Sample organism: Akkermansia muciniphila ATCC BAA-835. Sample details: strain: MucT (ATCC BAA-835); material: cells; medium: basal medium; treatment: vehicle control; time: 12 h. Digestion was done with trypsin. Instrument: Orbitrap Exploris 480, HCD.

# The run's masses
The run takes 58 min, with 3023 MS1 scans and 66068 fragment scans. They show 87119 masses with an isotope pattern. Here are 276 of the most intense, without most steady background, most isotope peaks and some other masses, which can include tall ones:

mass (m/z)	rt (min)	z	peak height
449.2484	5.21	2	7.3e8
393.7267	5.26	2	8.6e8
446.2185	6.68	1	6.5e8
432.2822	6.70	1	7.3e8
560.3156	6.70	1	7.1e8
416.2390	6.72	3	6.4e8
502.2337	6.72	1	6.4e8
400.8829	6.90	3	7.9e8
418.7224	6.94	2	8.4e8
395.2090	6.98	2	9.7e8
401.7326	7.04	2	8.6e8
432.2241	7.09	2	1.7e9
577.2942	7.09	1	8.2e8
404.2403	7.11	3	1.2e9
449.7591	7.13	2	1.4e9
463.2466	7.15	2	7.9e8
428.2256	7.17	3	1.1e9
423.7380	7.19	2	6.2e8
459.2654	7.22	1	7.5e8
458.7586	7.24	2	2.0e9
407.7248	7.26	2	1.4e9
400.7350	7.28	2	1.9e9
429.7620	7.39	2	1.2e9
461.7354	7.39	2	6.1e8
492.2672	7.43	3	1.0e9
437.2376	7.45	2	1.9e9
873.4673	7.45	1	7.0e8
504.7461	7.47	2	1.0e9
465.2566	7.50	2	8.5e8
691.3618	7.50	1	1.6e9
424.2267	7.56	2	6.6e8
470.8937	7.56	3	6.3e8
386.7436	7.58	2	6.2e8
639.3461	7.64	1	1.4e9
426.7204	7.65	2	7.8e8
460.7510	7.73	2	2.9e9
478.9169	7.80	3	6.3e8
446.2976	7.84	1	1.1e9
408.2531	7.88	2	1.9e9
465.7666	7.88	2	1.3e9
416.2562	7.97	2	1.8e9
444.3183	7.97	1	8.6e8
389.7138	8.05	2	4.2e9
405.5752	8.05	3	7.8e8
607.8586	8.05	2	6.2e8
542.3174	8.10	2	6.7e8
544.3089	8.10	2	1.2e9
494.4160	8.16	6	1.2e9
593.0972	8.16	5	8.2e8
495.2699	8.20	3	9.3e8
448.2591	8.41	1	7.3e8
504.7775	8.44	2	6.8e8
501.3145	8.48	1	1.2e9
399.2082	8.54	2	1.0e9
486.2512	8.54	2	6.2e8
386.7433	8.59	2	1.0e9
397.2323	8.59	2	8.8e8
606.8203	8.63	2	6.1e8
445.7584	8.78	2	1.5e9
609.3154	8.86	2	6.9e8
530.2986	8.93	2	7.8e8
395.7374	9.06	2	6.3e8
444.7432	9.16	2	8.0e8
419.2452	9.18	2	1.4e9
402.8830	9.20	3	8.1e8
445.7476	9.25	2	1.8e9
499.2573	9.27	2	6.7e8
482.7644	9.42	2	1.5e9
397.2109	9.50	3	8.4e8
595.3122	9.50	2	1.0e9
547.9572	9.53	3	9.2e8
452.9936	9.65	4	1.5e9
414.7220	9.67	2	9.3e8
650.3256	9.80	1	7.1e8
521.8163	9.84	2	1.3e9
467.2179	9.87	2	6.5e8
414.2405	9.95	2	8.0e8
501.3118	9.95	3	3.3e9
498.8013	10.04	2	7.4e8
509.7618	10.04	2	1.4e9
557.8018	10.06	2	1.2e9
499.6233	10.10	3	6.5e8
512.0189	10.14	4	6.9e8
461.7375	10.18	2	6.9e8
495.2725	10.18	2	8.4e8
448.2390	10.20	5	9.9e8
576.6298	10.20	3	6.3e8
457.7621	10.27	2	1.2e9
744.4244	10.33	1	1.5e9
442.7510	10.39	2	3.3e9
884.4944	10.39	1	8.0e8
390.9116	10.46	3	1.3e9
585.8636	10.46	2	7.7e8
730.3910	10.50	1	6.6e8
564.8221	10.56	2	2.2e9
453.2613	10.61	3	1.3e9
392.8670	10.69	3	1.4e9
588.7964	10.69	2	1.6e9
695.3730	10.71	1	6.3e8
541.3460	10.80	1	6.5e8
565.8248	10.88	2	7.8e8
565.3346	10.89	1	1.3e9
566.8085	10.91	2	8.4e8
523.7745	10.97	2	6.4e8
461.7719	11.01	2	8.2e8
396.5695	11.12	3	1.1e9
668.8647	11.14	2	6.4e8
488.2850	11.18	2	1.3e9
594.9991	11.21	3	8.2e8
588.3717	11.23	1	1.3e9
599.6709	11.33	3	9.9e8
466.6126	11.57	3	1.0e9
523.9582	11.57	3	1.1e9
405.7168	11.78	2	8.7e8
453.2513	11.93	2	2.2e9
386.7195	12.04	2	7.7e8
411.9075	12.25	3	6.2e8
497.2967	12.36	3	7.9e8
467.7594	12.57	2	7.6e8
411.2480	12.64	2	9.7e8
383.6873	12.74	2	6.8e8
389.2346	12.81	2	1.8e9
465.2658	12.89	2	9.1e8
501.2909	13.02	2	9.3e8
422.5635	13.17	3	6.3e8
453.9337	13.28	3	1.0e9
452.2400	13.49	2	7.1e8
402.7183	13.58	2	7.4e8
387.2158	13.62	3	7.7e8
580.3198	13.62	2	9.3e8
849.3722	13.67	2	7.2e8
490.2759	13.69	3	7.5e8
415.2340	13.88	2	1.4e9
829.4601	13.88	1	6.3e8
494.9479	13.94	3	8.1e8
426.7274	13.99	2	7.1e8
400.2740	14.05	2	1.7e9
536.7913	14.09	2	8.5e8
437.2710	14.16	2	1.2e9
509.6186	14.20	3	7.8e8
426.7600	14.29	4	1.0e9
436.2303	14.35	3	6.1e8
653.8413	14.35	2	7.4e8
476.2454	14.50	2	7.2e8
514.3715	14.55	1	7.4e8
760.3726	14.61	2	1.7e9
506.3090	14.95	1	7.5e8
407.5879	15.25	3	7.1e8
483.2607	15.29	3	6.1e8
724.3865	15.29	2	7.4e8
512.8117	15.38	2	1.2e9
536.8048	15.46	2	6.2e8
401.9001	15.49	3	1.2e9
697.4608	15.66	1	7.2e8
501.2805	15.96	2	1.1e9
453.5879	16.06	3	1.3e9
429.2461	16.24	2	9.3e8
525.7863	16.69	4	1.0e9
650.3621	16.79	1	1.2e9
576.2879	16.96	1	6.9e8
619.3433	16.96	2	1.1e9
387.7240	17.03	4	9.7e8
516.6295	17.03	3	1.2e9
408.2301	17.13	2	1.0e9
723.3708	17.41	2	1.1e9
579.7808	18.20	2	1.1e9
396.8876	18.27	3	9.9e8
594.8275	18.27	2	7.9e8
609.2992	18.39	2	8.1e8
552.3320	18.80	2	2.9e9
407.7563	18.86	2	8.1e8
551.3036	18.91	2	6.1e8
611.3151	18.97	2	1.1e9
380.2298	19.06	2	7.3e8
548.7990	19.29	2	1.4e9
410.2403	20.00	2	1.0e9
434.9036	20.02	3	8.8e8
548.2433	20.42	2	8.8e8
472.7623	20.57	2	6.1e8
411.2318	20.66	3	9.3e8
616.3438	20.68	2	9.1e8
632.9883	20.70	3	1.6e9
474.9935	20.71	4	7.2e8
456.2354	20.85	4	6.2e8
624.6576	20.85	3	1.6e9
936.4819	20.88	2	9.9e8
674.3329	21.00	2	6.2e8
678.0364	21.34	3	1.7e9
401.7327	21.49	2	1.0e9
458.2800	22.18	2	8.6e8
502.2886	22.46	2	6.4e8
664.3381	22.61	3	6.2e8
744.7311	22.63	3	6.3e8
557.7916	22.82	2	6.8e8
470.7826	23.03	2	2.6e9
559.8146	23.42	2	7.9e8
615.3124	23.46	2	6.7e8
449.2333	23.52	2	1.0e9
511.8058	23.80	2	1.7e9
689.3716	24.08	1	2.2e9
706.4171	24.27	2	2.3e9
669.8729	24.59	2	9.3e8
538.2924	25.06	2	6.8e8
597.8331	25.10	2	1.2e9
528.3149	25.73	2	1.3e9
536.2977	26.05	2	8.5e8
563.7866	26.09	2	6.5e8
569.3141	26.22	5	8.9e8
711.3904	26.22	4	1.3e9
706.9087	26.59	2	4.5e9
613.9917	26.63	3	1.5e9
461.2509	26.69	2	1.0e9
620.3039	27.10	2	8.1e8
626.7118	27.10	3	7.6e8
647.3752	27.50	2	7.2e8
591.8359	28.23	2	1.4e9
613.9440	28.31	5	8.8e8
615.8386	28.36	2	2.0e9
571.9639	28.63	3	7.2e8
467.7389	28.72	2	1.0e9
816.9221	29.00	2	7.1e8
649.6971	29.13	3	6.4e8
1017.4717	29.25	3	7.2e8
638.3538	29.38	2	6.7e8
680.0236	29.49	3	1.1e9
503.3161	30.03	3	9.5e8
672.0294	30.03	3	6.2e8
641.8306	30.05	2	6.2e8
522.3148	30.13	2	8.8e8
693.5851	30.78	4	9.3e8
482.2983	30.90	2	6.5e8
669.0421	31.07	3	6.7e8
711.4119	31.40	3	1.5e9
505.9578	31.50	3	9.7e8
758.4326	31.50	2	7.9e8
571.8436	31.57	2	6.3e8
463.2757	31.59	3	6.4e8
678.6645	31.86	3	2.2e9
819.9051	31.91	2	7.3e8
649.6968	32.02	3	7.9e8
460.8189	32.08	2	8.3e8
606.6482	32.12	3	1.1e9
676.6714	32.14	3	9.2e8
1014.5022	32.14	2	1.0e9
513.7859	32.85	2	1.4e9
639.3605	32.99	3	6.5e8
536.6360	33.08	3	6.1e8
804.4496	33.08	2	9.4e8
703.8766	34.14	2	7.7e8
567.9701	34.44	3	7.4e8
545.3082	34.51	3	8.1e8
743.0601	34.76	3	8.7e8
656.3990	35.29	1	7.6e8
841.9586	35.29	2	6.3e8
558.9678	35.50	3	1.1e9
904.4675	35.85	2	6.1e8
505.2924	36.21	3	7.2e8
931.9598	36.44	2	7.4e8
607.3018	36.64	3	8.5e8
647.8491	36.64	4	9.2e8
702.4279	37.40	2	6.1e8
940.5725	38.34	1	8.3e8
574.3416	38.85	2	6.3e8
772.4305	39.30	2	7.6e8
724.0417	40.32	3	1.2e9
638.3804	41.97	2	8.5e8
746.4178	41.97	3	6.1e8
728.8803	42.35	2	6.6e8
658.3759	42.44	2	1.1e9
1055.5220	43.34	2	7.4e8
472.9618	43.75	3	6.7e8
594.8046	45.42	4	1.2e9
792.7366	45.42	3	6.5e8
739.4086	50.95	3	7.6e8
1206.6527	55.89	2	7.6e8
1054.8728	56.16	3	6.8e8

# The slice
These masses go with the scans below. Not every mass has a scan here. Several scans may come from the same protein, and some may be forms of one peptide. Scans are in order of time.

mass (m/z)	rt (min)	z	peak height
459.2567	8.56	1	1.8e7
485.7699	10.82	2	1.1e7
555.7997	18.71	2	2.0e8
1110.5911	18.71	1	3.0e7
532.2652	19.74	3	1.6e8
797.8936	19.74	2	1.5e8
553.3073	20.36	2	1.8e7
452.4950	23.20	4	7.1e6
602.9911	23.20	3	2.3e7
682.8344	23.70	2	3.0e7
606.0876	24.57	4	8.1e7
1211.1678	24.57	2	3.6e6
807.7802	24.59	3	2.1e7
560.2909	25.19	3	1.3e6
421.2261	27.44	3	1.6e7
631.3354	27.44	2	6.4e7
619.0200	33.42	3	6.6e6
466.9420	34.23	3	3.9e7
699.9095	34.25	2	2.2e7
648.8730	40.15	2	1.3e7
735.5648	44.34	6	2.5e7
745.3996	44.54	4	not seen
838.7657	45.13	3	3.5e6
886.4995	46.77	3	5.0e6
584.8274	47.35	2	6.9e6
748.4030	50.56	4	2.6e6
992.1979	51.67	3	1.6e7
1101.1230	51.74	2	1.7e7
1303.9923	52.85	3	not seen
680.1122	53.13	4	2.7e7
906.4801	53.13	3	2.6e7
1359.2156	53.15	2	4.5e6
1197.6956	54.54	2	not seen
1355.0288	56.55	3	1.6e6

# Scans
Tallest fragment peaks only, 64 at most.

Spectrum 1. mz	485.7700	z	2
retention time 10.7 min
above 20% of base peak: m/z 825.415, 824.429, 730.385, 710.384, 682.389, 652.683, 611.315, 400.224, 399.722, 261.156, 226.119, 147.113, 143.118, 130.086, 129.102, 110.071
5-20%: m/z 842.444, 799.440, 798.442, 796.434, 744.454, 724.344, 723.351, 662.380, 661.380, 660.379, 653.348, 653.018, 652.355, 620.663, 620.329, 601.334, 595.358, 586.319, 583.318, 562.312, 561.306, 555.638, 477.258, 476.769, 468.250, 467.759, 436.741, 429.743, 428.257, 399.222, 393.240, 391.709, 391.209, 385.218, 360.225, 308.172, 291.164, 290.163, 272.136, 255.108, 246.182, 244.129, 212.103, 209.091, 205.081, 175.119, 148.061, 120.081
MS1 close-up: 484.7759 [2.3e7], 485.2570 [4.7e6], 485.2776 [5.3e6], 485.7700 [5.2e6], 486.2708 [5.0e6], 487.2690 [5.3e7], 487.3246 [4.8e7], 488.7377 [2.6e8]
Assigned peaks:
129.10	y1-H2O
130.09	y1-NH3
147.11	y1
244.13	y2-NH3
255.11	b2-NH3
261.16	y2
272.14	b2
360.23	y3
385.22	b3
428.26	y7^2+
476.77	precursor-H2O^2+
477.26	precursor-NH3^2+
583.32	a5
586.32	y5
611.32	b5
682.39	a6
710.38	b6
796.43	a7
824.43	b7
Proposed peptide: DRIPEVNK (very high)
Protein: Thioredoxin family protein (Amuc_0852, B2UQF0)

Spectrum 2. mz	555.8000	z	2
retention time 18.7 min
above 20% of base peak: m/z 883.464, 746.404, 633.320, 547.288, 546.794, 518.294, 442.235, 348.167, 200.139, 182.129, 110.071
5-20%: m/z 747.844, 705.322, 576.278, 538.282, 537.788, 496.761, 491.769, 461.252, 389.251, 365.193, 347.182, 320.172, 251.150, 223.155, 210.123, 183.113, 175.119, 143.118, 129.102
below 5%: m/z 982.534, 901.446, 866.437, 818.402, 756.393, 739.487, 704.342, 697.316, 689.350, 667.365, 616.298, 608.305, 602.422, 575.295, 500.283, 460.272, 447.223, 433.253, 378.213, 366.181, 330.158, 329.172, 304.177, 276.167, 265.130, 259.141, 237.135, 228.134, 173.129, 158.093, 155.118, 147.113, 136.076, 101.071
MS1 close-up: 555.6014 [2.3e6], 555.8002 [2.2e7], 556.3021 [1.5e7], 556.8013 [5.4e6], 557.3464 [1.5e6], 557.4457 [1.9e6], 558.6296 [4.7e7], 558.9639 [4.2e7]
Assigned peaks:
101.07	a1
110.07	imm(H)
158.09	y1-NH3
175.12	y1
200.14	a2
210.12	b2-H2O
223.16	int HL-CO
228.13	b2
237.14	int VH
251.15	int HL
259.14	y2-NH3
276.17	y2
347.18	b3-H2O
348.17	b3-NH3
365.19	b3
389.25	y3
442.24	y7^2+
461.25	b4-NH3
491.77	y8^2+
500.28	y4-H2O
518.29	y4
546.79	precursor-H2O^2+
547.29	precursor-NH3^2+
575.30	b5-H2O
576.28	b5-NH3
616.30	y5-NH3
633.32	y5
704.34	b6-H2O
705.32	b6-NH3
746.40	y6
818.40	b7-NH3
866.44	y7-NH3
883.46	y7
982.53	y8
Proposed peptide: QVHLDELTR (very high)
Protein: Glucosamine-6-phosphate deaminase (nagB, B2UN29)

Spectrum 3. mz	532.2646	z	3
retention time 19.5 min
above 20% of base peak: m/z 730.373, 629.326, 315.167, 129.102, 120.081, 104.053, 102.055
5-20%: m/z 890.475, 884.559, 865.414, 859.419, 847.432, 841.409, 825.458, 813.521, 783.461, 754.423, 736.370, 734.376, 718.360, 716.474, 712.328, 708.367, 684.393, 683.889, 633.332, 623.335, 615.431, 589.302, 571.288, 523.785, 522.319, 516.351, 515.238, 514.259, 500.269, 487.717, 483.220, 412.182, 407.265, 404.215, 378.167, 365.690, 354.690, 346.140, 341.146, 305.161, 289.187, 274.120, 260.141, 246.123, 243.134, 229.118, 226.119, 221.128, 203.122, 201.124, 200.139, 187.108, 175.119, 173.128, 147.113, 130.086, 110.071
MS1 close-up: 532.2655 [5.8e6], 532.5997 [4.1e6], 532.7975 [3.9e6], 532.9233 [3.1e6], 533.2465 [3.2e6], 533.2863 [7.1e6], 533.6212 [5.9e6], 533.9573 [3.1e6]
Assigned peaks:
102.06	imm(E)
104.05	imm(M)
120.08	imm(F)
129.10	y1-H2O
130.09	y1-NH3
147.11	y1
200.14	y2-H2O
201.12	y2-NH3
226.12	int PQ
229.12	int VE
260.14	b2
289.19	y3
315.17	y6^2+
341.15	int PQD
365.69	y7^2+
378.17	int ETF
404.22	y4
412.18	int PQDA
483.22	int PQDAA
514.26	y5-H2O
571.29	b5-H2O
589.30	b5
629.33	y6
718.36	b6-H2O
730.37	y7
736.37	b6
841.41	y8-H2O
859.42	y8
865.41	b7
Proposed peptide: MKVETFETPQDAAK (very high)
Protein: Glucosamine-6-phosphate deaminase (nagB, B2UN29)

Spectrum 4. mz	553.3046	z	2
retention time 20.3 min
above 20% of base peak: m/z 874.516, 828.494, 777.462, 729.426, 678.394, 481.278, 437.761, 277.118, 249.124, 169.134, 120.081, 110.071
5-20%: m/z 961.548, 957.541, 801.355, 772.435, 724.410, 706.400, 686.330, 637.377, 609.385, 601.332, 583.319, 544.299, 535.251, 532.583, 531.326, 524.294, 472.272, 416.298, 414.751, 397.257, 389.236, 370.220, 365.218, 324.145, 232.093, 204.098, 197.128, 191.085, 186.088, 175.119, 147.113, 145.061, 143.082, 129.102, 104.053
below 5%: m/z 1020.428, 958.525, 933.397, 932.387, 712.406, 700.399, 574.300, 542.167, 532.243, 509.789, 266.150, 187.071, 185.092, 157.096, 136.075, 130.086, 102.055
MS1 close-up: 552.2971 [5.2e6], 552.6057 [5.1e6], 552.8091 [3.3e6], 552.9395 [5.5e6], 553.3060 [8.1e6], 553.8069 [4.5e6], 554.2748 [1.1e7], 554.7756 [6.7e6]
Assigned peaks:
120.08	imm(F)
145.06	b2
157.10	int SP-CO
169.13	int PV-CO
175.12	y1
185.09	int SP
197.13	int PV
204.10	a3
232.09	b3
389.24	y6^2+
416.30	y3
437.76	y7^2+
472.27	y8-H2O^2+
481.28	y8^2+
509.79	y9^2+
531.33	y4
544.30	precursor-H2O^2+
678.39	y5
700.40	int PVFDKL
777.46	y6
874.52	y7
961.55	y8
Proposed peptide: SGSPVFDKLR (very high)
Protein: Thioredoxin family protein (Amuc_0852, B2UQF0)
Likely interfering peptide: VRNPGLSMDCADHLK (3+, m/z 552.61): y1 147.11, b3 370.22, y3 397.26, b5 524.29, y5 583.32, b6 637.38, y6 686.33, b7 724.41, y7 801.36

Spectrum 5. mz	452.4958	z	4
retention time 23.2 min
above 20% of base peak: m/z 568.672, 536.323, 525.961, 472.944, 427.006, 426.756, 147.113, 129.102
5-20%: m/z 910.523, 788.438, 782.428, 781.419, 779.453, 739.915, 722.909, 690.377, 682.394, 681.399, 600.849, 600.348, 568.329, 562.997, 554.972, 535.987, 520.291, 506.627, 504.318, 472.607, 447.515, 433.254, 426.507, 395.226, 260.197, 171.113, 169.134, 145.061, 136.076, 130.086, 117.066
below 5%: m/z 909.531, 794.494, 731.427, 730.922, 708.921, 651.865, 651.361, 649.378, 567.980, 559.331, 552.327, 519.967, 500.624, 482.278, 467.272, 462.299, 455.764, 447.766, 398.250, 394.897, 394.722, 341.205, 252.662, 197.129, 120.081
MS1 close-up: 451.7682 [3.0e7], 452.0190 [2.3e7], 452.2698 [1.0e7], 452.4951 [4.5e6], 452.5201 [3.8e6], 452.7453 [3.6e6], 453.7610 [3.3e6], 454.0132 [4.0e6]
Compared with scan 4, this peptide measures about 701.36 Da heavier. The peaks in common include scan 4's b2. Moved by the same mass, divided by the ion's charge: scan 4's y6^2+ to 739.92 (y12^2+ here), y7^2+ to 788.44 (y13^2+ here).
Assigned peaks:
117.07	a2
120.08	imm(F)
129.10	y1-H2O
130.09	y1-NH3
145.06	b2
147.11	y1
394.72	y13^4+
525.96	y13^3+
554.97	y14^3+
559.33	y9^2+
690.38	y11^2+
739.92	y12^2+
788.44	y13^2+
Proposed peptide: SGSPVFDKLRNEAMKK (high)
Protein: Thioredoxin family protein (Amuc_0852, B2UQF0)

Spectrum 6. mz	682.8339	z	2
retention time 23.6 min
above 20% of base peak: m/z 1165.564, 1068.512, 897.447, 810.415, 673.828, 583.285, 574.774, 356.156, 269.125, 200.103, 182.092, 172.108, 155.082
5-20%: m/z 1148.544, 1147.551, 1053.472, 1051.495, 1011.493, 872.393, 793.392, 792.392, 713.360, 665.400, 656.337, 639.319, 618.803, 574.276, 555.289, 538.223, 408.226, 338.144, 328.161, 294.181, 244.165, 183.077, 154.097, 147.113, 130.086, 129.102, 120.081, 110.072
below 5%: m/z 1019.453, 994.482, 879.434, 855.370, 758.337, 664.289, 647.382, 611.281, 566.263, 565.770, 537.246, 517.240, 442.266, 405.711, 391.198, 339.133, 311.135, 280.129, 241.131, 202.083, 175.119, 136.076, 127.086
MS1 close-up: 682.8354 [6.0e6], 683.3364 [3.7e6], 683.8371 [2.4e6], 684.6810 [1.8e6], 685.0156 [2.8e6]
Assigned peaks:
120.08	imm(F)
127.09	int PG-CO
129.10	y1-H2O
130.09	y1-NH3
147.11	y1
155.08	int PG
172.11	a2
182.09	b2-H2O
183.08	b2-NH3
200.10	b2
202.08	int NS
269.13	int PGN
280.13	b3-NH3
294.18	y2
356.16	int PGNS
391.20	y3-NH3
405.71	y7^2+
408.23	y3
517.24	int PGTFN
537.25	b6-H2O
538.22	b6-NH3
555.29	y4
574.28	y11-H2O^2+
574.77	y11-NH3^2+
583.29	y11^2+
618.80	y12^2+
639.32	y5-NH3
656.34	y5
673.83	precursor-H2O^2+
713.36	y6
793.39	y7-NH3
810.42	y7
879.43	y8-H2O
897.45	y8
1011.49	y9
1053.47	b11-H2O
1068.51	y10
1147.55	y11-H2O
1148.54	y11-NH3
1165.56	y11
Proposed peptide: QAPGNSPGTFNFK (very high)
Protein: Thioredoxin family protein (Amuc_0852, B2UQF0)

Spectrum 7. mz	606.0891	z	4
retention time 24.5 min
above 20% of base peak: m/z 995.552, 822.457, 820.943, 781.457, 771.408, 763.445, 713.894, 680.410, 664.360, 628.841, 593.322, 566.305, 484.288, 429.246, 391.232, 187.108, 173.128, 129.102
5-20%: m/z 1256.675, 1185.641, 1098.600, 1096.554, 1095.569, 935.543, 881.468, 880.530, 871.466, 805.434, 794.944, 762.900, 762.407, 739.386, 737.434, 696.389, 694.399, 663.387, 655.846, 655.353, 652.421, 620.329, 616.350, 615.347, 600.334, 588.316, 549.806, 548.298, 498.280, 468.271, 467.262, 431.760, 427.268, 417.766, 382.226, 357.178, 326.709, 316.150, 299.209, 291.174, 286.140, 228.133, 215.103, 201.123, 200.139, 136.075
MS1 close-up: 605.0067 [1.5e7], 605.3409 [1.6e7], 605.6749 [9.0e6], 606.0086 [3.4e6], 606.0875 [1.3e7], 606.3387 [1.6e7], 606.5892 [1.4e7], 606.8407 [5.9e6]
Assigned peaks:
129.10	y1-H2O
136.08	imm(Y)
187.11	int VD-CO
200.14	b2
201.12	y2-NH3
215.10	int VD
228.13	int VQ
286.14	int DVA
291.17	b6^2+
299.21	b3
316.15	int TVD
357.18	int DVAA
382.23	b8-H2O^2+
391.23	b8^2+
427.27	b4
429.25	y4
431.76	b9-H2O^2+
467.26	b5-NH3
468.27	y8^2+
484.29	b5
498.28	b10^2+
549.81	y9^2+
566.31	y5
593.32	y10^2+
620.33	y11-NH3^2+
628.84	y11^2+
655.35	y12-H2O^2+
655.85	y12-NH3^2+
663.39	b7-NH3
664.36	y12^2+
680.41	b7
694.40	y6
713.89	y13^2+
762.41	y14-H2O^2+
762.90	y14-NH3^2+
763.45	b8-H2O
771.41	y14^2+
781.46	b8
805.43	y7-NH3
820.94	y15^2+
822.46	y7
871.47	y16^2+
880.53	b9
935.54	y8
995.55	b10
1098.60	y9
1185.64	y10
1256.68	y11
Proposed peptide: KAVQGPVTVDVAASYLQKHPNAK (very high)
Protein: Glucosamine-6-phosphate deaminase (nagB, B2UN29)

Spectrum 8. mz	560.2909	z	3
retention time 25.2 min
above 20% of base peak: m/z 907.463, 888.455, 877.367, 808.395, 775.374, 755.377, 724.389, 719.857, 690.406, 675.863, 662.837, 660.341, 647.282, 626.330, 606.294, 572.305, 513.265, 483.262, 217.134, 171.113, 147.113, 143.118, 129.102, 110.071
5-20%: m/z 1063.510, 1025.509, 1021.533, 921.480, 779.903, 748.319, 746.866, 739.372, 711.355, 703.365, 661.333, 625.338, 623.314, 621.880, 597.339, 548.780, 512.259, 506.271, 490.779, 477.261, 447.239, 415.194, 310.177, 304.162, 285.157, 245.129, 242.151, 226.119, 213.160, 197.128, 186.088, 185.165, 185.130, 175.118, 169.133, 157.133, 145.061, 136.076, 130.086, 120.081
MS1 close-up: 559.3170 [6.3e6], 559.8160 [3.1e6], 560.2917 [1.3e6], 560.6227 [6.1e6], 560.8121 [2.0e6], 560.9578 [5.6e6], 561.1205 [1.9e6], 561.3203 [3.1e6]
Relative to scan 5, this peptide measures about 128.10 Da lighter. The peaks in common include scan 5's b2 and y1. Moved by the same mass, divided by the ion's charge: scan 5's y11^2+ to 626.33 (y10^2+ here), y12^2+ to 675.86 (y11^2+ here), y13^2+ to 724.39 (y12^2+ here), y13^3+ to 483.26 (y12^3+ here).
Assigned peaks:
120.08	imm(F)
129.10	y1-H2O
130.09	y1-NH3
145.06	b2
147.11	y1
483.26	y12^3+
626.33	y10^2+
675.86	y11^2+
724.39	y12^2+
Proposed peptide: SGSPVFDKLRNEAMK (high)
Protein: Thioredoxin family protein (Amuc_0852, B2UQF0)

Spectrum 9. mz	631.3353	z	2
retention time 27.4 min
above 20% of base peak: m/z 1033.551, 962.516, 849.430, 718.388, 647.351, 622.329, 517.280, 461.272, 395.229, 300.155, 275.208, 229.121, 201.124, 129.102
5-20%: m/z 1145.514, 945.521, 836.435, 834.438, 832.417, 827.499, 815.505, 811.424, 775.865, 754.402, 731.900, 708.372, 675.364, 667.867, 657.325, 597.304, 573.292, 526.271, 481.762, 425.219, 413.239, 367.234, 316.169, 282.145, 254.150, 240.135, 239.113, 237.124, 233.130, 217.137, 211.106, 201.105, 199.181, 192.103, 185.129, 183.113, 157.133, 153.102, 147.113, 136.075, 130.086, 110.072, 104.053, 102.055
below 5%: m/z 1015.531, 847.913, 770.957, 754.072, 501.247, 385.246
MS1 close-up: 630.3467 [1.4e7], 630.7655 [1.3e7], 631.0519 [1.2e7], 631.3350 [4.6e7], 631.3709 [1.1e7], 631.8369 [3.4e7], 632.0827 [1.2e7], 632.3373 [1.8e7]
Assigned peaks:
102.06	a1
104.05	imm(M)
129.10	y1-H2O
130.09	y1-NH3
147.11	y1
157.13	int AL-CO
185.13	int AL
201.12	a2
211.11	b2-H2O
229.12	b2
275.21	y2
282.15	b3-H2O
300.16	b3
316.17	int ALM
385.25	a4
395.23	b4-H2O
413.24	b4
425.22	y7^2+
461.27	y4
481.76	y8^2+
501.25	int WGEK
517.28	y9^2+
526.27	b5-H2O
597.30	b6-H2O
622.33	precursor-H2O^2+
647.35	y5
718.39	y6
849.43	y7
962.52	y8
1015.53	y9-H2O
1033.55	y9
Proposed peptide: EVALMAWGEKK (very high)
Protein: Glucosamine-6-phosphate deaminase (nagB, B2UN29)

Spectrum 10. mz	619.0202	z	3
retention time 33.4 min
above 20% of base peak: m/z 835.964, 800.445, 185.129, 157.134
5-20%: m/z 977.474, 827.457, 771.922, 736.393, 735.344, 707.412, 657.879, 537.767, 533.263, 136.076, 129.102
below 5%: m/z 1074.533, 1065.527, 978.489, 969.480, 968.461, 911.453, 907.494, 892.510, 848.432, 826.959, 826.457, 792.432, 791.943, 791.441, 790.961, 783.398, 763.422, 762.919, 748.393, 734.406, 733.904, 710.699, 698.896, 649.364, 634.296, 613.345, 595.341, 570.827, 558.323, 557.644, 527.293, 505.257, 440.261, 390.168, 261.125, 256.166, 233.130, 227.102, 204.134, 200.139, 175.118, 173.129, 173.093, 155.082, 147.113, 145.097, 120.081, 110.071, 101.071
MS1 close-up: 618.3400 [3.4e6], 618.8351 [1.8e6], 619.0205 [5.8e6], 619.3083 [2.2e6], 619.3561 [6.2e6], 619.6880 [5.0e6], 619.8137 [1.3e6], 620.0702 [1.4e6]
Assigned peaks:
129.10	y1-H2O
147.11	y1
157.13	a2
185.13	b2
204.13	y2
256.17	b3
557.64	y16^3+
595.34	y17^3+
613.35	precursor-NH3^3+
649.36	y12-NH3^2+
657.88	y12^2+
698.90	y13-NH3^2+
707.41	y13^2+
763.42	y14-NH3^2+
791.44	y15-H2O^2+
791.94	y15-H2O^2+ isotope
800.45	y15^2+
826.46	b16^2+
826.96	y16-H2O^2+
827.46	y16-NH3^2+
835.96	y16^2+
892.51	y17^2+
Proposed peptide: ALAGEVAELIRTRAAEGK (high)
Protein: Glucosamine-6-phosphate deaminase (nagB, B2UN29)

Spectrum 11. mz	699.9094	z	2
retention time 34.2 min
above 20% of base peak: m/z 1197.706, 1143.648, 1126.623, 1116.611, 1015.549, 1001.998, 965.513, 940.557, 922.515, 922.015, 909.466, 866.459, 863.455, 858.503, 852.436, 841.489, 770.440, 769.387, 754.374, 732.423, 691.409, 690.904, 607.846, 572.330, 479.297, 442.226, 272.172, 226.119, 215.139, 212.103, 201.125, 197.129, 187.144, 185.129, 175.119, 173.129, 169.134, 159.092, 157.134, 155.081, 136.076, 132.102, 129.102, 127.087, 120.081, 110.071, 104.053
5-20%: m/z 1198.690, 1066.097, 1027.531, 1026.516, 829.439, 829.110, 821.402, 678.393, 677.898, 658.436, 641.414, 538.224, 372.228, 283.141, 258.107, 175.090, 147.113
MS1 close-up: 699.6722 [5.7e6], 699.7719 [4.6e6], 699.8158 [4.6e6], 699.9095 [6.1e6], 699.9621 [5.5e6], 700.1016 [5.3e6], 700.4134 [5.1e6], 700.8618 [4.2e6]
Compared with scan 10, the neutral mass is about 456.23 Da lighter. Shared peaks include scan 10's b2. Moved by the same mass, divided by the ion's charge: that scan's y13^2+ to 479.30 (y8^2+ here), y15^2+ to 572.33 (y10^2+ here), y16^2+ to 607.85 (y11^2+ here).
Assigned peaks:
157.13	a2
175.12	y1
185.13	b2
258.11	int AGE
442.23	b5
479.30	y8^2+
572.33	y10^2+
607.85	y11^2+
641.41	y5-NH3
658.44	y5
690.90	precursor-H2O^2+
691.41	precursor-H2O^2+ isotope
841.49	y7-NH3
940.56	y8-NH3
1126.62	y10-NH3
1143.65	y10
Proposed peptide: ALAGEVAELIRTR (very high)
Protein: Glucosamine-6-phosphate deaminase (nagB, B2UN29)

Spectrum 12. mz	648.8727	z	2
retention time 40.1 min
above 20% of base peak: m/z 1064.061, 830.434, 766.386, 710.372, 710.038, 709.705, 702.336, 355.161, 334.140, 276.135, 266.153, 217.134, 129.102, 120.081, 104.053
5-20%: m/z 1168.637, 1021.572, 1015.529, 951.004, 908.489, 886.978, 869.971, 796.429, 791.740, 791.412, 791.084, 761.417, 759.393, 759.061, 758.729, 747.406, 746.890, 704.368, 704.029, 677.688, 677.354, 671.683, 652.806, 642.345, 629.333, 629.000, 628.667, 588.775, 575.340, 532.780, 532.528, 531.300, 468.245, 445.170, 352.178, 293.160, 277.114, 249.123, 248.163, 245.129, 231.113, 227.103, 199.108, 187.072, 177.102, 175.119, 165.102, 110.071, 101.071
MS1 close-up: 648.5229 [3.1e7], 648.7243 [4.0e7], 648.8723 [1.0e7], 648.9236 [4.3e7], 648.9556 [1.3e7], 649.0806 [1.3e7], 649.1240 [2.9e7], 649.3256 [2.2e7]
Assigned peaks:
120.08	imm(F)
129.10	y1-H2O
248.16	y2
575.34	y5
761.42	y6
908.49	y7
1021.57	y8
1168.64	y9
Proposed peptide: KFIFWLVDTK (high)
Protein: Thioredoxin family protein (Amuc_0852, B2UQF0)

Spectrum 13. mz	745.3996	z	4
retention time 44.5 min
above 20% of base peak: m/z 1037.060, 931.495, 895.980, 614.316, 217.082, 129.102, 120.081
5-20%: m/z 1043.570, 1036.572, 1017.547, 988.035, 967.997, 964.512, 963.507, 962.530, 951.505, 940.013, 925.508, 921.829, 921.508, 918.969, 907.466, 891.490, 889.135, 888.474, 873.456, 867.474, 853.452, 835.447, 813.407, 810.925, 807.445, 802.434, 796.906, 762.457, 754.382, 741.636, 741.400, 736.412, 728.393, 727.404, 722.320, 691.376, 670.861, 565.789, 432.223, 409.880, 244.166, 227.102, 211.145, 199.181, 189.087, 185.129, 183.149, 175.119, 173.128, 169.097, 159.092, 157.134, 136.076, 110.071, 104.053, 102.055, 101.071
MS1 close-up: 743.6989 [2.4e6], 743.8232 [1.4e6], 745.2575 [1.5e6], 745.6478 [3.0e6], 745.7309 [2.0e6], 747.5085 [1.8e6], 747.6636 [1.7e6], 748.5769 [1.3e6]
Assigned peaks:
102.06	imm(E)
120.08	imm(F)
129.10	y1-H2O
136.08	imm(Y)
157.13	int LA-CO
159.09	imm(W)
183.15	int PL-CO
185.13	int LA
189.09	a2
211.15	int PL
217.08	b2
244.17	y2
614.32	b12-H2O^2+
670.86	b13-H2O^2+
691.38	y18^3+
727.40	b14-H2O^2+
736.41	b14^2+
754.38	y12^2+
762.46	y6
807.45	y21^3+
810.93	y13^2+
867.47	y14^2+
888.47	y23^3+
891.49	y7
895.98	y15^2+
907.47	b8
921.51	y24^3+
931.50	y16^2+
962.53	y8
964.51	y25^3+
988.04	y17^2+
1036.57	y18^2+
Proposed peptide: SEVDKYGKPLAGIIEETWAEFSRKPK (very high)
Protein: Thioredoxin family protein (Amuc_0852, B2UQF0)

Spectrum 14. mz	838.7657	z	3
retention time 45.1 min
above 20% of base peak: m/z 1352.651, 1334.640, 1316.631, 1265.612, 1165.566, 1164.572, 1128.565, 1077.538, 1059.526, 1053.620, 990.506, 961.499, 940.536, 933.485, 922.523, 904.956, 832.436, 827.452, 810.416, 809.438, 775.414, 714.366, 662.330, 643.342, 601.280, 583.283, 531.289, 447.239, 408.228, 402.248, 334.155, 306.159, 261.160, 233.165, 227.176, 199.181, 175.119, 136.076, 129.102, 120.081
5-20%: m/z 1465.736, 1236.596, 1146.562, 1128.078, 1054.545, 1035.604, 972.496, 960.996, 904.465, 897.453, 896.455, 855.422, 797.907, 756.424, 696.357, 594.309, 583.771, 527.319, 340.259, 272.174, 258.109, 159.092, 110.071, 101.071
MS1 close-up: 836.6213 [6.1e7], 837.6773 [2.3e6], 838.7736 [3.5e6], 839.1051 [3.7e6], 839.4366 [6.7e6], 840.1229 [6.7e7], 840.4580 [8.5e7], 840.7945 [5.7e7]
Against scan 6, this peptide measures about 1149.62 Da heavier. Shared peaks include that scan's y7, y8, y11 and y11^2+.
Assigned peaks:
101.07	imm(Q)
120.08	imm(F)
129.10	y1-H2O
159.09	imm(W)
233.17	a2
261.16	b2
408.23	b3
447.24	int IFW
583.28	y11^2+
594.31	b4
809.44	b14^2+
810.42	y7
897.45	y8
904.47	y17^2+
961.00	y18^2+
1165.57	y11
1236.60	y12
Proposed peptide: FIFWLVDTKQAPGNSPGTFNFK (high)
Protein: Thioredoxin family protein (Amuc_0852, B2UQF0)

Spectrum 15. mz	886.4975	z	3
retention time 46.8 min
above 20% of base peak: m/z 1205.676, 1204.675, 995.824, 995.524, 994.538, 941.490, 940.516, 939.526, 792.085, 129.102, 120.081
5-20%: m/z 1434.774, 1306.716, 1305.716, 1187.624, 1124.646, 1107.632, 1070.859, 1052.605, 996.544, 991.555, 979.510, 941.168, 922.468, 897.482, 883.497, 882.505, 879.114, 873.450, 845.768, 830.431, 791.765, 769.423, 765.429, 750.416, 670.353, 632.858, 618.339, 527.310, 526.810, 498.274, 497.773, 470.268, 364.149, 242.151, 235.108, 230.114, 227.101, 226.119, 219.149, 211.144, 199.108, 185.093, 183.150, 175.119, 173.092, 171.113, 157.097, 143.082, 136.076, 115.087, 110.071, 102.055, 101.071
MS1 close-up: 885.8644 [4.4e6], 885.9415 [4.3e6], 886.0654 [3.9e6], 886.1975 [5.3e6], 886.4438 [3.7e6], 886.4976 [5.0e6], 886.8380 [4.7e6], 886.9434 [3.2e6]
Assigned peaks:
102.06	imm(E)
115.09	a2
120.08	imm(F)
136.08	imm(Y)
143.08	b2
175.12	y1
230.11	int ATG
242.15	int GLA
364.15	int YAE
470.27	b10^2+
497.77	y8^2+
498.27	y8^2+ isotope
526.81	b11^2+
527.31	b11^2+ isotope
670.35	b7
750.42	y6
769.42	b8
882.51	b9
897.48	y7
939.53	b10
994.54	y8
1052.61	b11
1107.63	y9
1204.68	y10
1205.68	y10 isotope
1305.72	y11
1306.72	y11 isotope
Proposed peptide: AAEGKNVVLGLATGATPLPFYAELVR (very high)
Protein: Glucosamine-6-phosphate deaminase (nagB, B2UN29)

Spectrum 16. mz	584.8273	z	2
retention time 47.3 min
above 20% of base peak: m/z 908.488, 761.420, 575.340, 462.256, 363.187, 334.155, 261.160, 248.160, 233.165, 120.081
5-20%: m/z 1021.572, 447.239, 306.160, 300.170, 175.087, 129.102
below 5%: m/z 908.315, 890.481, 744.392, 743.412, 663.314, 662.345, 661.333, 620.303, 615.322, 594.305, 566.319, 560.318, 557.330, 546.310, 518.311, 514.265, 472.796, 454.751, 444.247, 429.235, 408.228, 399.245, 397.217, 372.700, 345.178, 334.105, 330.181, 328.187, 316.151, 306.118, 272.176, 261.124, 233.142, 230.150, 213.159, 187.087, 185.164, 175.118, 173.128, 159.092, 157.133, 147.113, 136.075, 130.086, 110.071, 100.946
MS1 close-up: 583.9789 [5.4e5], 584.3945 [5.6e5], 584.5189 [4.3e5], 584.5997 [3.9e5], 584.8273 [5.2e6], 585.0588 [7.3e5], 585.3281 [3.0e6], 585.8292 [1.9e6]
Relative to scan 12, this peptide measures about 128.09 Da lighter. The peaks in common include scan 12's y2, y5, y6, y7 and y8.
Assigned peaks:
120.08	imm(F)
129.10	y1-H2O
130.09	y1-NH3
147.11	y1
159.09	imm(W)
185.16	int LV-CO
213.16	int LV
230.15	y2-H2O
233.17	a2
248.16	y2
261.16	b2
272.18	int WL-CO
300.17	int WL
306.16	int FW-CO
316.15	int VDT
328.19	int LVD
334.16	int FW
345.18	y3-H2O
363.19	y3
372.70	y6-NH3^2+
408.23	b3
429.24	int LVDT
444.25	y4-H2O
447.24	int IFW
454.75	y7^2+
462.26	y4
514.27	int WLVD
546.31	int FWLV
557.33	y5-H2O
575.34	y5
594.31	b4
743.41	y6-H2O
744.39	y6-NH3
761.42	y6
890.48	y7-H2O
908.49	y7
1021.57	y8
Proposed peptide: FIFWLVDTK (very high)
Protein: Thioredoxin family protein (Amuc_0852, B2UQF0)

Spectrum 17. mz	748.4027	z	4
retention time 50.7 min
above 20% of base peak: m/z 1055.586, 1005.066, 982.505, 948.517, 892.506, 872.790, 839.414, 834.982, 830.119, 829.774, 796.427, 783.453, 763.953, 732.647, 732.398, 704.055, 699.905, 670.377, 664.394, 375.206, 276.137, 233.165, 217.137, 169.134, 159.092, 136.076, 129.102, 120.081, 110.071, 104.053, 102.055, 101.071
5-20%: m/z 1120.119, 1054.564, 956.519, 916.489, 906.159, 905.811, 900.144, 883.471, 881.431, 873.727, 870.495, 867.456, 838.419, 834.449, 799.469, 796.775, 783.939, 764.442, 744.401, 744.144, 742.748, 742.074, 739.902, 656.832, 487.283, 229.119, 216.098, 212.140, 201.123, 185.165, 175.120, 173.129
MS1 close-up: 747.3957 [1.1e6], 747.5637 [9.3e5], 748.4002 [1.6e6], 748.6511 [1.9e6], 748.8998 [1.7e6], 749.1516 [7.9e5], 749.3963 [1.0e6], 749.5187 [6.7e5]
Assigned peaks:
101.07	imm(Q)
102.06	imm(E)
104.05	imm(M)
120.08	imm(F)
175.12	y1
201.12	int VE-CO
212.14	b2-CH4SO
229.12	int VE
276.14	b2
375.21	b3
664.39	y12^2+
670.38	y19^3+
699.91	y13^2+
704.06	y20^3+
732.40	precursor-CH4SO^4+
732.65	precursor-CH4SO^4+ isotope
744.14	precursor-NH3^4+
744.40	precursor-NH3^4+ isotope
763.95	y14^2+
799.47	y15^2+
829.77	y23^3+
834.98	y16^2+
872.79	y24^3+
892.51	y17^2+
905.81	b25^3+
948.52	y26^3+
956.52	y18^2+
1005.07	y19^2+
1055.59	y20^2+
1120.12	y21^2+
Proposed peptide: M(ox)KVETFETPQDAAKALAGEVAELIRTR (high)
Protein: Glucosamine-6-phosphate deaminase (nagB, B2UN29)

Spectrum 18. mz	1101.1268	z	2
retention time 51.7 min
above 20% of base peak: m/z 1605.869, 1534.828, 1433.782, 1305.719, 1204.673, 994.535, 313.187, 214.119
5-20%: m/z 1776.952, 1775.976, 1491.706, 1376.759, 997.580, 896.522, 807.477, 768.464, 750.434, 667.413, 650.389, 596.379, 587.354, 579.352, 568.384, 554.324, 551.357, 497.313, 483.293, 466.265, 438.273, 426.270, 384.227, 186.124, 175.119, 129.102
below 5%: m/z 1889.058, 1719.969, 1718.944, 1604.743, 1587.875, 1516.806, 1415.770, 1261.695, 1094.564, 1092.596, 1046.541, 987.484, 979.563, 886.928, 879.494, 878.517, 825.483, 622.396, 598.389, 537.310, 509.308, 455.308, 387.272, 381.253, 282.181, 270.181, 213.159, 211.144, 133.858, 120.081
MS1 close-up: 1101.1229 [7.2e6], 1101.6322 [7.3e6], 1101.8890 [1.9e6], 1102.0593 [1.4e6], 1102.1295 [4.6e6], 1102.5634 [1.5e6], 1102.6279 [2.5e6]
Against scan 15, the neutral mass is about 456.23 Da lighter. The peaks in common include scan 15's y1, y8, y10 and y11. Moved by the same mass: scan 15's b7 to 214.12 (b2 here), b8 to 313.19 (b3 here), b9 to 426.27 (b4 here), b10 to 483.29 (b5 here), b11 to 596.38 (b6 here).
Assigned peaks:
120.08	imm(F)
175.12	y1
186.12	a2
211.14	int PL
213.16	int VL
214.12	b2
270.18	int VLG
313.19	b3
387.27	y3
426.27	b4
466.27	b5-NH3
483.29	b5
568.38	a6
579.35	b6-NH3
587.35	y5
596.38	b6
650.39	b7-NH3
667.41	b7
768.46	b8
807.48	b9-H2O
825.48	b9
878.52	b10-H2O
879.49	b10-NH3
896.52	b10
979.56	b11-H2O
994.54	y8
1204.67	y10
1305.72	y11
1376.76	y12
1415.77	y13-H2O
1433.78	y13
1516.81	y14-H2O
1534.83	y14
1605.87	y15
1718.94	y16
1775.98	y17
1889.06	y18
Proposed peptide: NVVLGLATGATPLPFYAELVR (very high)
Protein: Glucosamine-6-phosphate deaminase (nagB, B2UN29)

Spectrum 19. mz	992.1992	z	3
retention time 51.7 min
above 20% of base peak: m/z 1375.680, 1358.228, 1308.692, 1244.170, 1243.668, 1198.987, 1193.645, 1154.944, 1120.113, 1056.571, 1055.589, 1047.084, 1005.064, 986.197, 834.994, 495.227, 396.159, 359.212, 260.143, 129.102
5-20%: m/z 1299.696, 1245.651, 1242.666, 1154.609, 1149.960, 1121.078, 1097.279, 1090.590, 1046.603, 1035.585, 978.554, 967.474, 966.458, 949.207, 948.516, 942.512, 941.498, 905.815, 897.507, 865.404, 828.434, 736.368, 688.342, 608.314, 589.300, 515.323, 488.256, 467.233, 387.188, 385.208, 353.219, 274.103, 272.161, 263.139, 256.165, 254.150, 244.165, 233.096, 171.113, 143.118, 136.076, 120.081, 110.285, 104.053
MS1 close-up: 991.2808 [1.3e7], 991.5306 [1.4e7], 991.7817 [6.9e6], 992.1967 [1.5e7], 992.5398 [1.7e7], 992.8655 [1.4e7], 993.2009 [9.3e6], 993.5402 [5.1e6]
Relative to scan 17, this peptide measures about 16.01 Da lighter. The peaks in common include scan 17's y16^2+, y19^2+, y20^2+, y21^2+ and y26^3+.
Assigned peaks:
104.05	imm(M)
120.08	imm(F)
143.12	int VA-CO
171.11	int VA
256.17	int ALA
260.14	b2
359.21	b3
488.26	b4
589.30	b5
736.37	b6
834.99	y16^2+
865.40	b7
905.82	y25^3+
948.52	y26^3+
966.46	b8
986.20	precursor-H2O^3+
1005.06	y19^2+
1047.08	y20-NH3^2+
1055.59	y20^2+
1120.11	y21^2+
1193.65	y22^2+
1244.17	y23^2+
1299.70	y24-H2O^2+
1308.69	y24^2+
1358.23	y25^2+
Proposed peptide: MKVETFETPQDAAKALAGEVAELIRTR (high)
Protein: Glucosamine-6-phosphate deaminase (nagB, B2UN29)
Likely interfering peptide: TMYVIPFCMGPLDSPLAK (2+, m/z 992.00): b2 233.10, b3 396.16, b4 495.23, y5 515.32, b5 608.31, y9 897.51, y13 1375.68

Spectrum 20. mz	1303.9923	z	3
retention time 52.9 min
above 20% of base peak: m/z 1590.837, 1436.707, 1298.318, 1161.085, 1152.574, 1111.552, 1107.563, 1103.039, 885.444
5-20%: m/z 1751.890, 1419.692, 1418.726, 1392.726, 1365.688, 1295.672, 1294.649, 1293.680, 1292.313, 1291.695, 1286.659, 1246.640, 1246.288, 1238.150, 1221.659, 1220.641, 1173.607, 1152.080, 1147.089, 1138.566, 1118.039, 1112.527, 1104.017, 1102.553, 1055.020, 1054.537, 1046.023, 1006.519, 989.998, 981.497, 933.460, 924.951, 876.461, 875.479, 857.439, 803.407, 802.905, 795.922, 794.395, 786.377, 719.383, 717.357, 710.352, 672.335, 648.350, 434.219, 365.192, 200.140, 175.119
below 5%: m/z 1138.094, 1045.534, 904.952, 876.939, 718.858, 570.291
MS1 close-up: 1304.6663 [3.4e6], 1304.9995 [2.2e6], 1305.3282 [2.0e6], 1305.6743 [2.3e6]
Assigned peaks:
175.12	y1
434.22	y4
648.35	y6
710.35	b13^2+
719.38	y7
794.40	b15^2+
875.48	y9
924.95	b18^2+
981.50	b19^2+
1006.52	y10
1046.02	b20^2+
1103.04	b21^2+
1107.56	y11
1152.57	b22^2+
1220.64	y12
1291.70	y13
1298.32	precursor-NH3^3+
1365.69	y28-H2O^2+
1392.73	y14
1419.69	b13
Proposed peptide: (pyro)-QVHLDELTRSDAAPAFGGIENVP(ox)TTAITMGVATIMGAR (high)
Protein: Glucosamine-6-phosphate deaminase (nagB, B2UN29)

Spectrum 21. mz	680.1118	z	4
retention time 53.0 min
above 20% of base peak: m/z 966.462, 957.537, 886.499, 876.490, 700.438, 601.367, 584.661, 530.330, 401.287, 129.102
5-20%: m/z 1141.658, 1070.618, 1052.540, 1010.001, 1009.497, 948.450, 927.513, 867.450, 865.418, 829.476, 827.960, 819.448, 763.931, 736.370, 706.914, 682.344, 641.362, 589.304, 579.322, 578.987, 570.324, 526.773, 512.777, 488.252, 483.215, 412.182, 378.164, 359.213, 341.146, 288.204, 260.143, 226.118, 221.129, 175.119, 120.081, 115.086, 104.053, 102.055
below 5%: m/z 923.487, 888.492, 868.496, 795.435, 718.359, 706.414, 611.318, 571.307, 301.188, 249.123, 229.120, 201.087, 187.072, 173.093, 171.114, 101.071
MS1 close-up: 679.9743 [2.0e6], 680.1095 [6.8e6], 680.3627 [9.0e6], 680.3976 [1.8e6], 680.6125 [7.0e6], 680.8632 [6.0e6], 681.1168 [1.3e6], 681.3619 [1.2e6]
Relative to scan 19, this peptide measures about 257.16 Da lighter. Shared peaks include scan 19's b2, b3, b4, b5, b6, b7 and b8. Moved by the same mass, divided by the ion's charge: that scan's y16^2+ to 706.41 (y14^2+ here), y19^2+ to 876.49 (y17^2+ here).
Assigned peaks:
101.07	imm(Q)
102.06	imm(E)
104.05	imm(M)
120.08	imm(F)
171.11	int VA
173.09	int AE-CO
175.12	y1
187.07	int DA
201.09	int AE
221.13	int TF-CO
226.12	int PQ
229.12	int VE
249.12	int TF
260.14	b2
288.20	y2
301.19	y5^2+
341.15	int PQD
359.21	b3
378.16	int ETF
401.29	y3
412.18	int PQDA
488.25	b4
530.33	y4
584.66	y17^3+
589.30	b5
601.37	y5
611.32	b17^3+
700.44	y6
706.41	y14^2+
706.91	y14^2+ isotope
718.36	b6-H2O
736.37	b6
763.93	y15^2+
819.45	y16-NH3^2+
827.96	y16^2+
829.48	y7
865.42	b7
868.50	y8-H2O
876.49	y17^2+
886.50	y8
948.45	b8-H2O
957.54	y9
966.46	b8
1009.50	b19^2+
1010.00	b19^2+ isotope
1070.62	y10
1141.66	y11
Proposed peptide: MKVETFETPQDAAKALAGEVAELIR (very high)
Protein: Glucosamine-6-phosphate deaminase (nagB, B2UN29)

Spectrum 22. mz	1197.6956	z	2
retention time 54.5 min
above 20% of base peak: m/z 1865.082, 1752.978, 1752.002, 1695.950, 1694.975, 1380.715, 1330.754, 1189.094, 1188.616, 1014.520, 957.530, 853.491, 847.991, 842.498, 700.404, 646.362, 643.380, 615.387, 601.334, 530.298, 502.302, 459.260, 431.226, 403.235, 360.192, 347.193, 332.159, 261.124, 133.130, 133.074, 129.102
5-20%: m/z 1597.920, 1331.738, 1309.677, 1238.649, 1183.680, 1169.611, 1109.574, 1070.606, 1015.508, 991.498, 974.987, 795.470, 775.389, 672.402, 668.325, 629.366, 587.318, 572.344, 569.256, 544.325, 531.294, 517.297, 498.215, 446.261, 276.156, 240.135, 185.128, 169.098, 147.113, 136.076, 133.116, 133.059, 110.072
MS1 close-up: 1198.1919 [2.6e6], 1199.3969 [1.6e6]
Assigned peaks:
129.10	y1-H2O
136.08	imm(Y)
147.11	y1
169.10	b2
261.12	int PY
332.16	b3
360.19	int PYV
403.24	a4
431.23	b4
459.26	int PYVV
502.30	a5
530.30	b5
572.34	int PYVVL
615.39	a6
629.37	int PYVVLG
643.38	b6
700.40	b7
842.50	y8
847.99	y16^2+
957.53	y9
1070.61	y10
1330.75	y12
1597.92	y15
1694.98	y16
1752.00	y17
1865.08	y18
Proposed peptide: APYVVLGPPAVFIIDPVSGELIK (very high)
Protein: Thioredoxin family protein (Amuc_0852, B2UQF0)

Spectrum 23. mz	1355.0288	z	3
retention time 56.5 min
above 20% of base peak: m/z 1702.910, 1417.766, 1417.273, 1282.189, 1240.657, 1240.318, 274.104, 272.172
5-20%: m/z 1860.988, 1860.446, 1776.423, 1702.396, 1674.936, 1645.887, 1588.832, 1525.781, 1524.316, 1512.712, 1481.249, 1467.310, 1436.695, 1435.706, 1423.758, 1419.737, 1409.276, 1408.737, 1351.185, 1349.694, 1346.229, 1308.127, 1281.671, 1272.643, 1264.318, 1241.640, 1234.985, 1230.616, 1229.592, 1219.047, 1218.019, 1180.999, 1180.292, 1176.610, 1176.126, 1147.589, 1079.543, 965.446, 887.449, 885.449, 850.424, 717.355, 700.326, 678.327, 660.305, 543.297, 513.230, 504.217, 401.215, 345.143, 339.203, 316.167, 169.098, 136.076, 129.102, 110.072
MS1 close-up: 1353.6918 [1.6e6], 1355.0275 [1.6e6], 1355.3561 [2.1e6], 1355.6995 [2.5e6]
Assigned peaks:
129.10	y1-H2O
274.10	b3
345.14	b4
513.23	b6
660.31	b7
1229.59	b13
1408.74	y27-NH3^2+
1417.27	y27^2+
1417.77	y12
Proposed peptide: SDAAPAFGGIENVPTTAITMGVATIMGAREVALMAWGEKK isolated at M+1 (low) / SDAAPAFGGIEN(deam)VPTTAITMGVATIMGAREVALMAWGEKK (very low)
Either deamidation, or the instrument picked a heavier isotope.
Protein: Glucosamine-6-phosphate deaminase (nagB, B2UN29), if the peptide is right

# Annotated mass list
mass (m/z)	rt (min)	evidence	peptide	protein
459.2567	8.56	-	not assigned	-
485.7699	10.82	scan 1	DRIPEVNK	Thioredoxin family protein (B2UQF0)
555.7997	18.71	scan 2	QVHLDELTR	nagB
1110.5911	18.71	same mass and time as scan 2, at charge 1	QVHLDELTR	nagB
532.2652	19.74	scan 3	MKVETFETPQDAAK	nagB
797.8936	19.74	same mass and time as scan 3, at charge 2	MKVETFETPQDAAK	nagB
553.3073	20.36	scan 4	SGSPVFDKLR	Thioredoxin family protein (B2UQF0)
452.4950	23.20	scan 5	SGSPVFDKLRNEAMKK	Thioredoxin family protein (B2UQF0)
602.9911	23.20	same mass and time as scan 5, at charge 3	SGSPVFDKLRNEAMKK	Thioredoxin family protein (B2UQF0)
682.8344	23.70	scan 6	QAPGNSPGTFNFK	Thioredoxin family protein (B2UQF0)
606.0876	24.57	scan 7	KAVQGPVTVDVAASYLQKHPNAK	nagB
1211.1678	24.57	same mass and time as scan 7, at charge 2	KAVQGPVTVDVAASYLQKHPNAK	nagB
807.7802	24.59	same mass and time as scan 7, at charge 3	KAVQGPVTVDVAASYLQKHPNAK	nagB
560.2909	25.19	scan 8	SGSPVFDKLRNEAMK	Thioredoxin family protein (B2UQF0)
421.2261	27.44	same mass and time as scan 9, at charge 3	EVALMAWGEKK	nagB
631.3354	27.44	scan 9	EVALMAWGEKK	nagB
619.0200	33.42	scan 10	ALAGEVAELIRTRAAEGK	nagB
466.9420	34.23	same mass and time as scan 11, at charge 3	ALAGEVAELIRTR	nagB
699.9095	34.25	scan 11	ALAGEVAELIRTR	nagB
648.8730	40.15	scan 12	KFIFWLVDTK	Thioredoxin family protein (B2UQF0)
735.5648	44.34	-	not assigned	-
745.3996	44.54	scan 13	SEVDKYGKPLAGIIEETWAEFSRKPK	Thioredoxin family protein (B2UQF0)
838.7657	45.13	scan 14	FIFWLVDTKQAPGNSPGTFNFK	Thioredoxin family protein (B2UQF0)
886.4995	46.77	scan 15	AAEGKNVVLGLATGATPLPFYAELVR	nagB
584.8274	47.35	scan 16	FIFWLVDTK	Thioredoxin family protein (B2UQF0)
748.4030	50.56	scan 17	M(ox)KVETFETPQDAAKALAGEVAELIRTR	nagB
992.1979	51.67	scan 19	MKVETFETPQDAAKALAGEVAELIRTR	nagB
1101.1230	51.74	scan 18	NVVLGLATGATPLPFYAELVR	nagB
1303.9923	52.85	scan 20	(pyro)-QVHLDELTRSDAAPAFGGIENVP(ox)TTAITMGVATIMGAR	nagB
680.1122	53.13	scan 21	MKVETFETPQDAAKALAGEVAELIR	nagB
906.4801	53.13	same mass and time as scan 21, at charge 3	MKVETFETPQDAAKALAGEVAELIR	nagB
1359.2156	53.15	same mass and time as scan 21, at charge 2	MKVETFETPQDAAKALAGEVAELIR	nagB
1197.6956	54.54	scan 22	APYVVLGPPAVFIIDPVSGELIK	Thioredoxin family protein (B2UQF0)
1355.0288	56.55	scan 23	SDAAPAFGGIENVPTTAITMGVATIMGAREVALMAWGEKK isolated at M+1 (only a guess)	nagB, if the peptide is right

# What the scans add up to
- Scans 1, 4, 5, 6, 8, 12, 13, 14, 16 and 22: 10 peptides of Thioredoxin family protein (Amuc_0852, B2UQF0). These scans cover residues 37-60, 97-119, 137-159 and 165-190 of its 190 residues.
- Scans 2, 3, 7, 9, 10, 11, 15, 17, 18, 19, 20 and 21: 11 peptides of Glucosamine-6-phosphate deaminase (nagB, B2UN29). These scans cover residues 57-109, 216-264 and 270-292 of its 303 residues. Scan 23 may belong here too.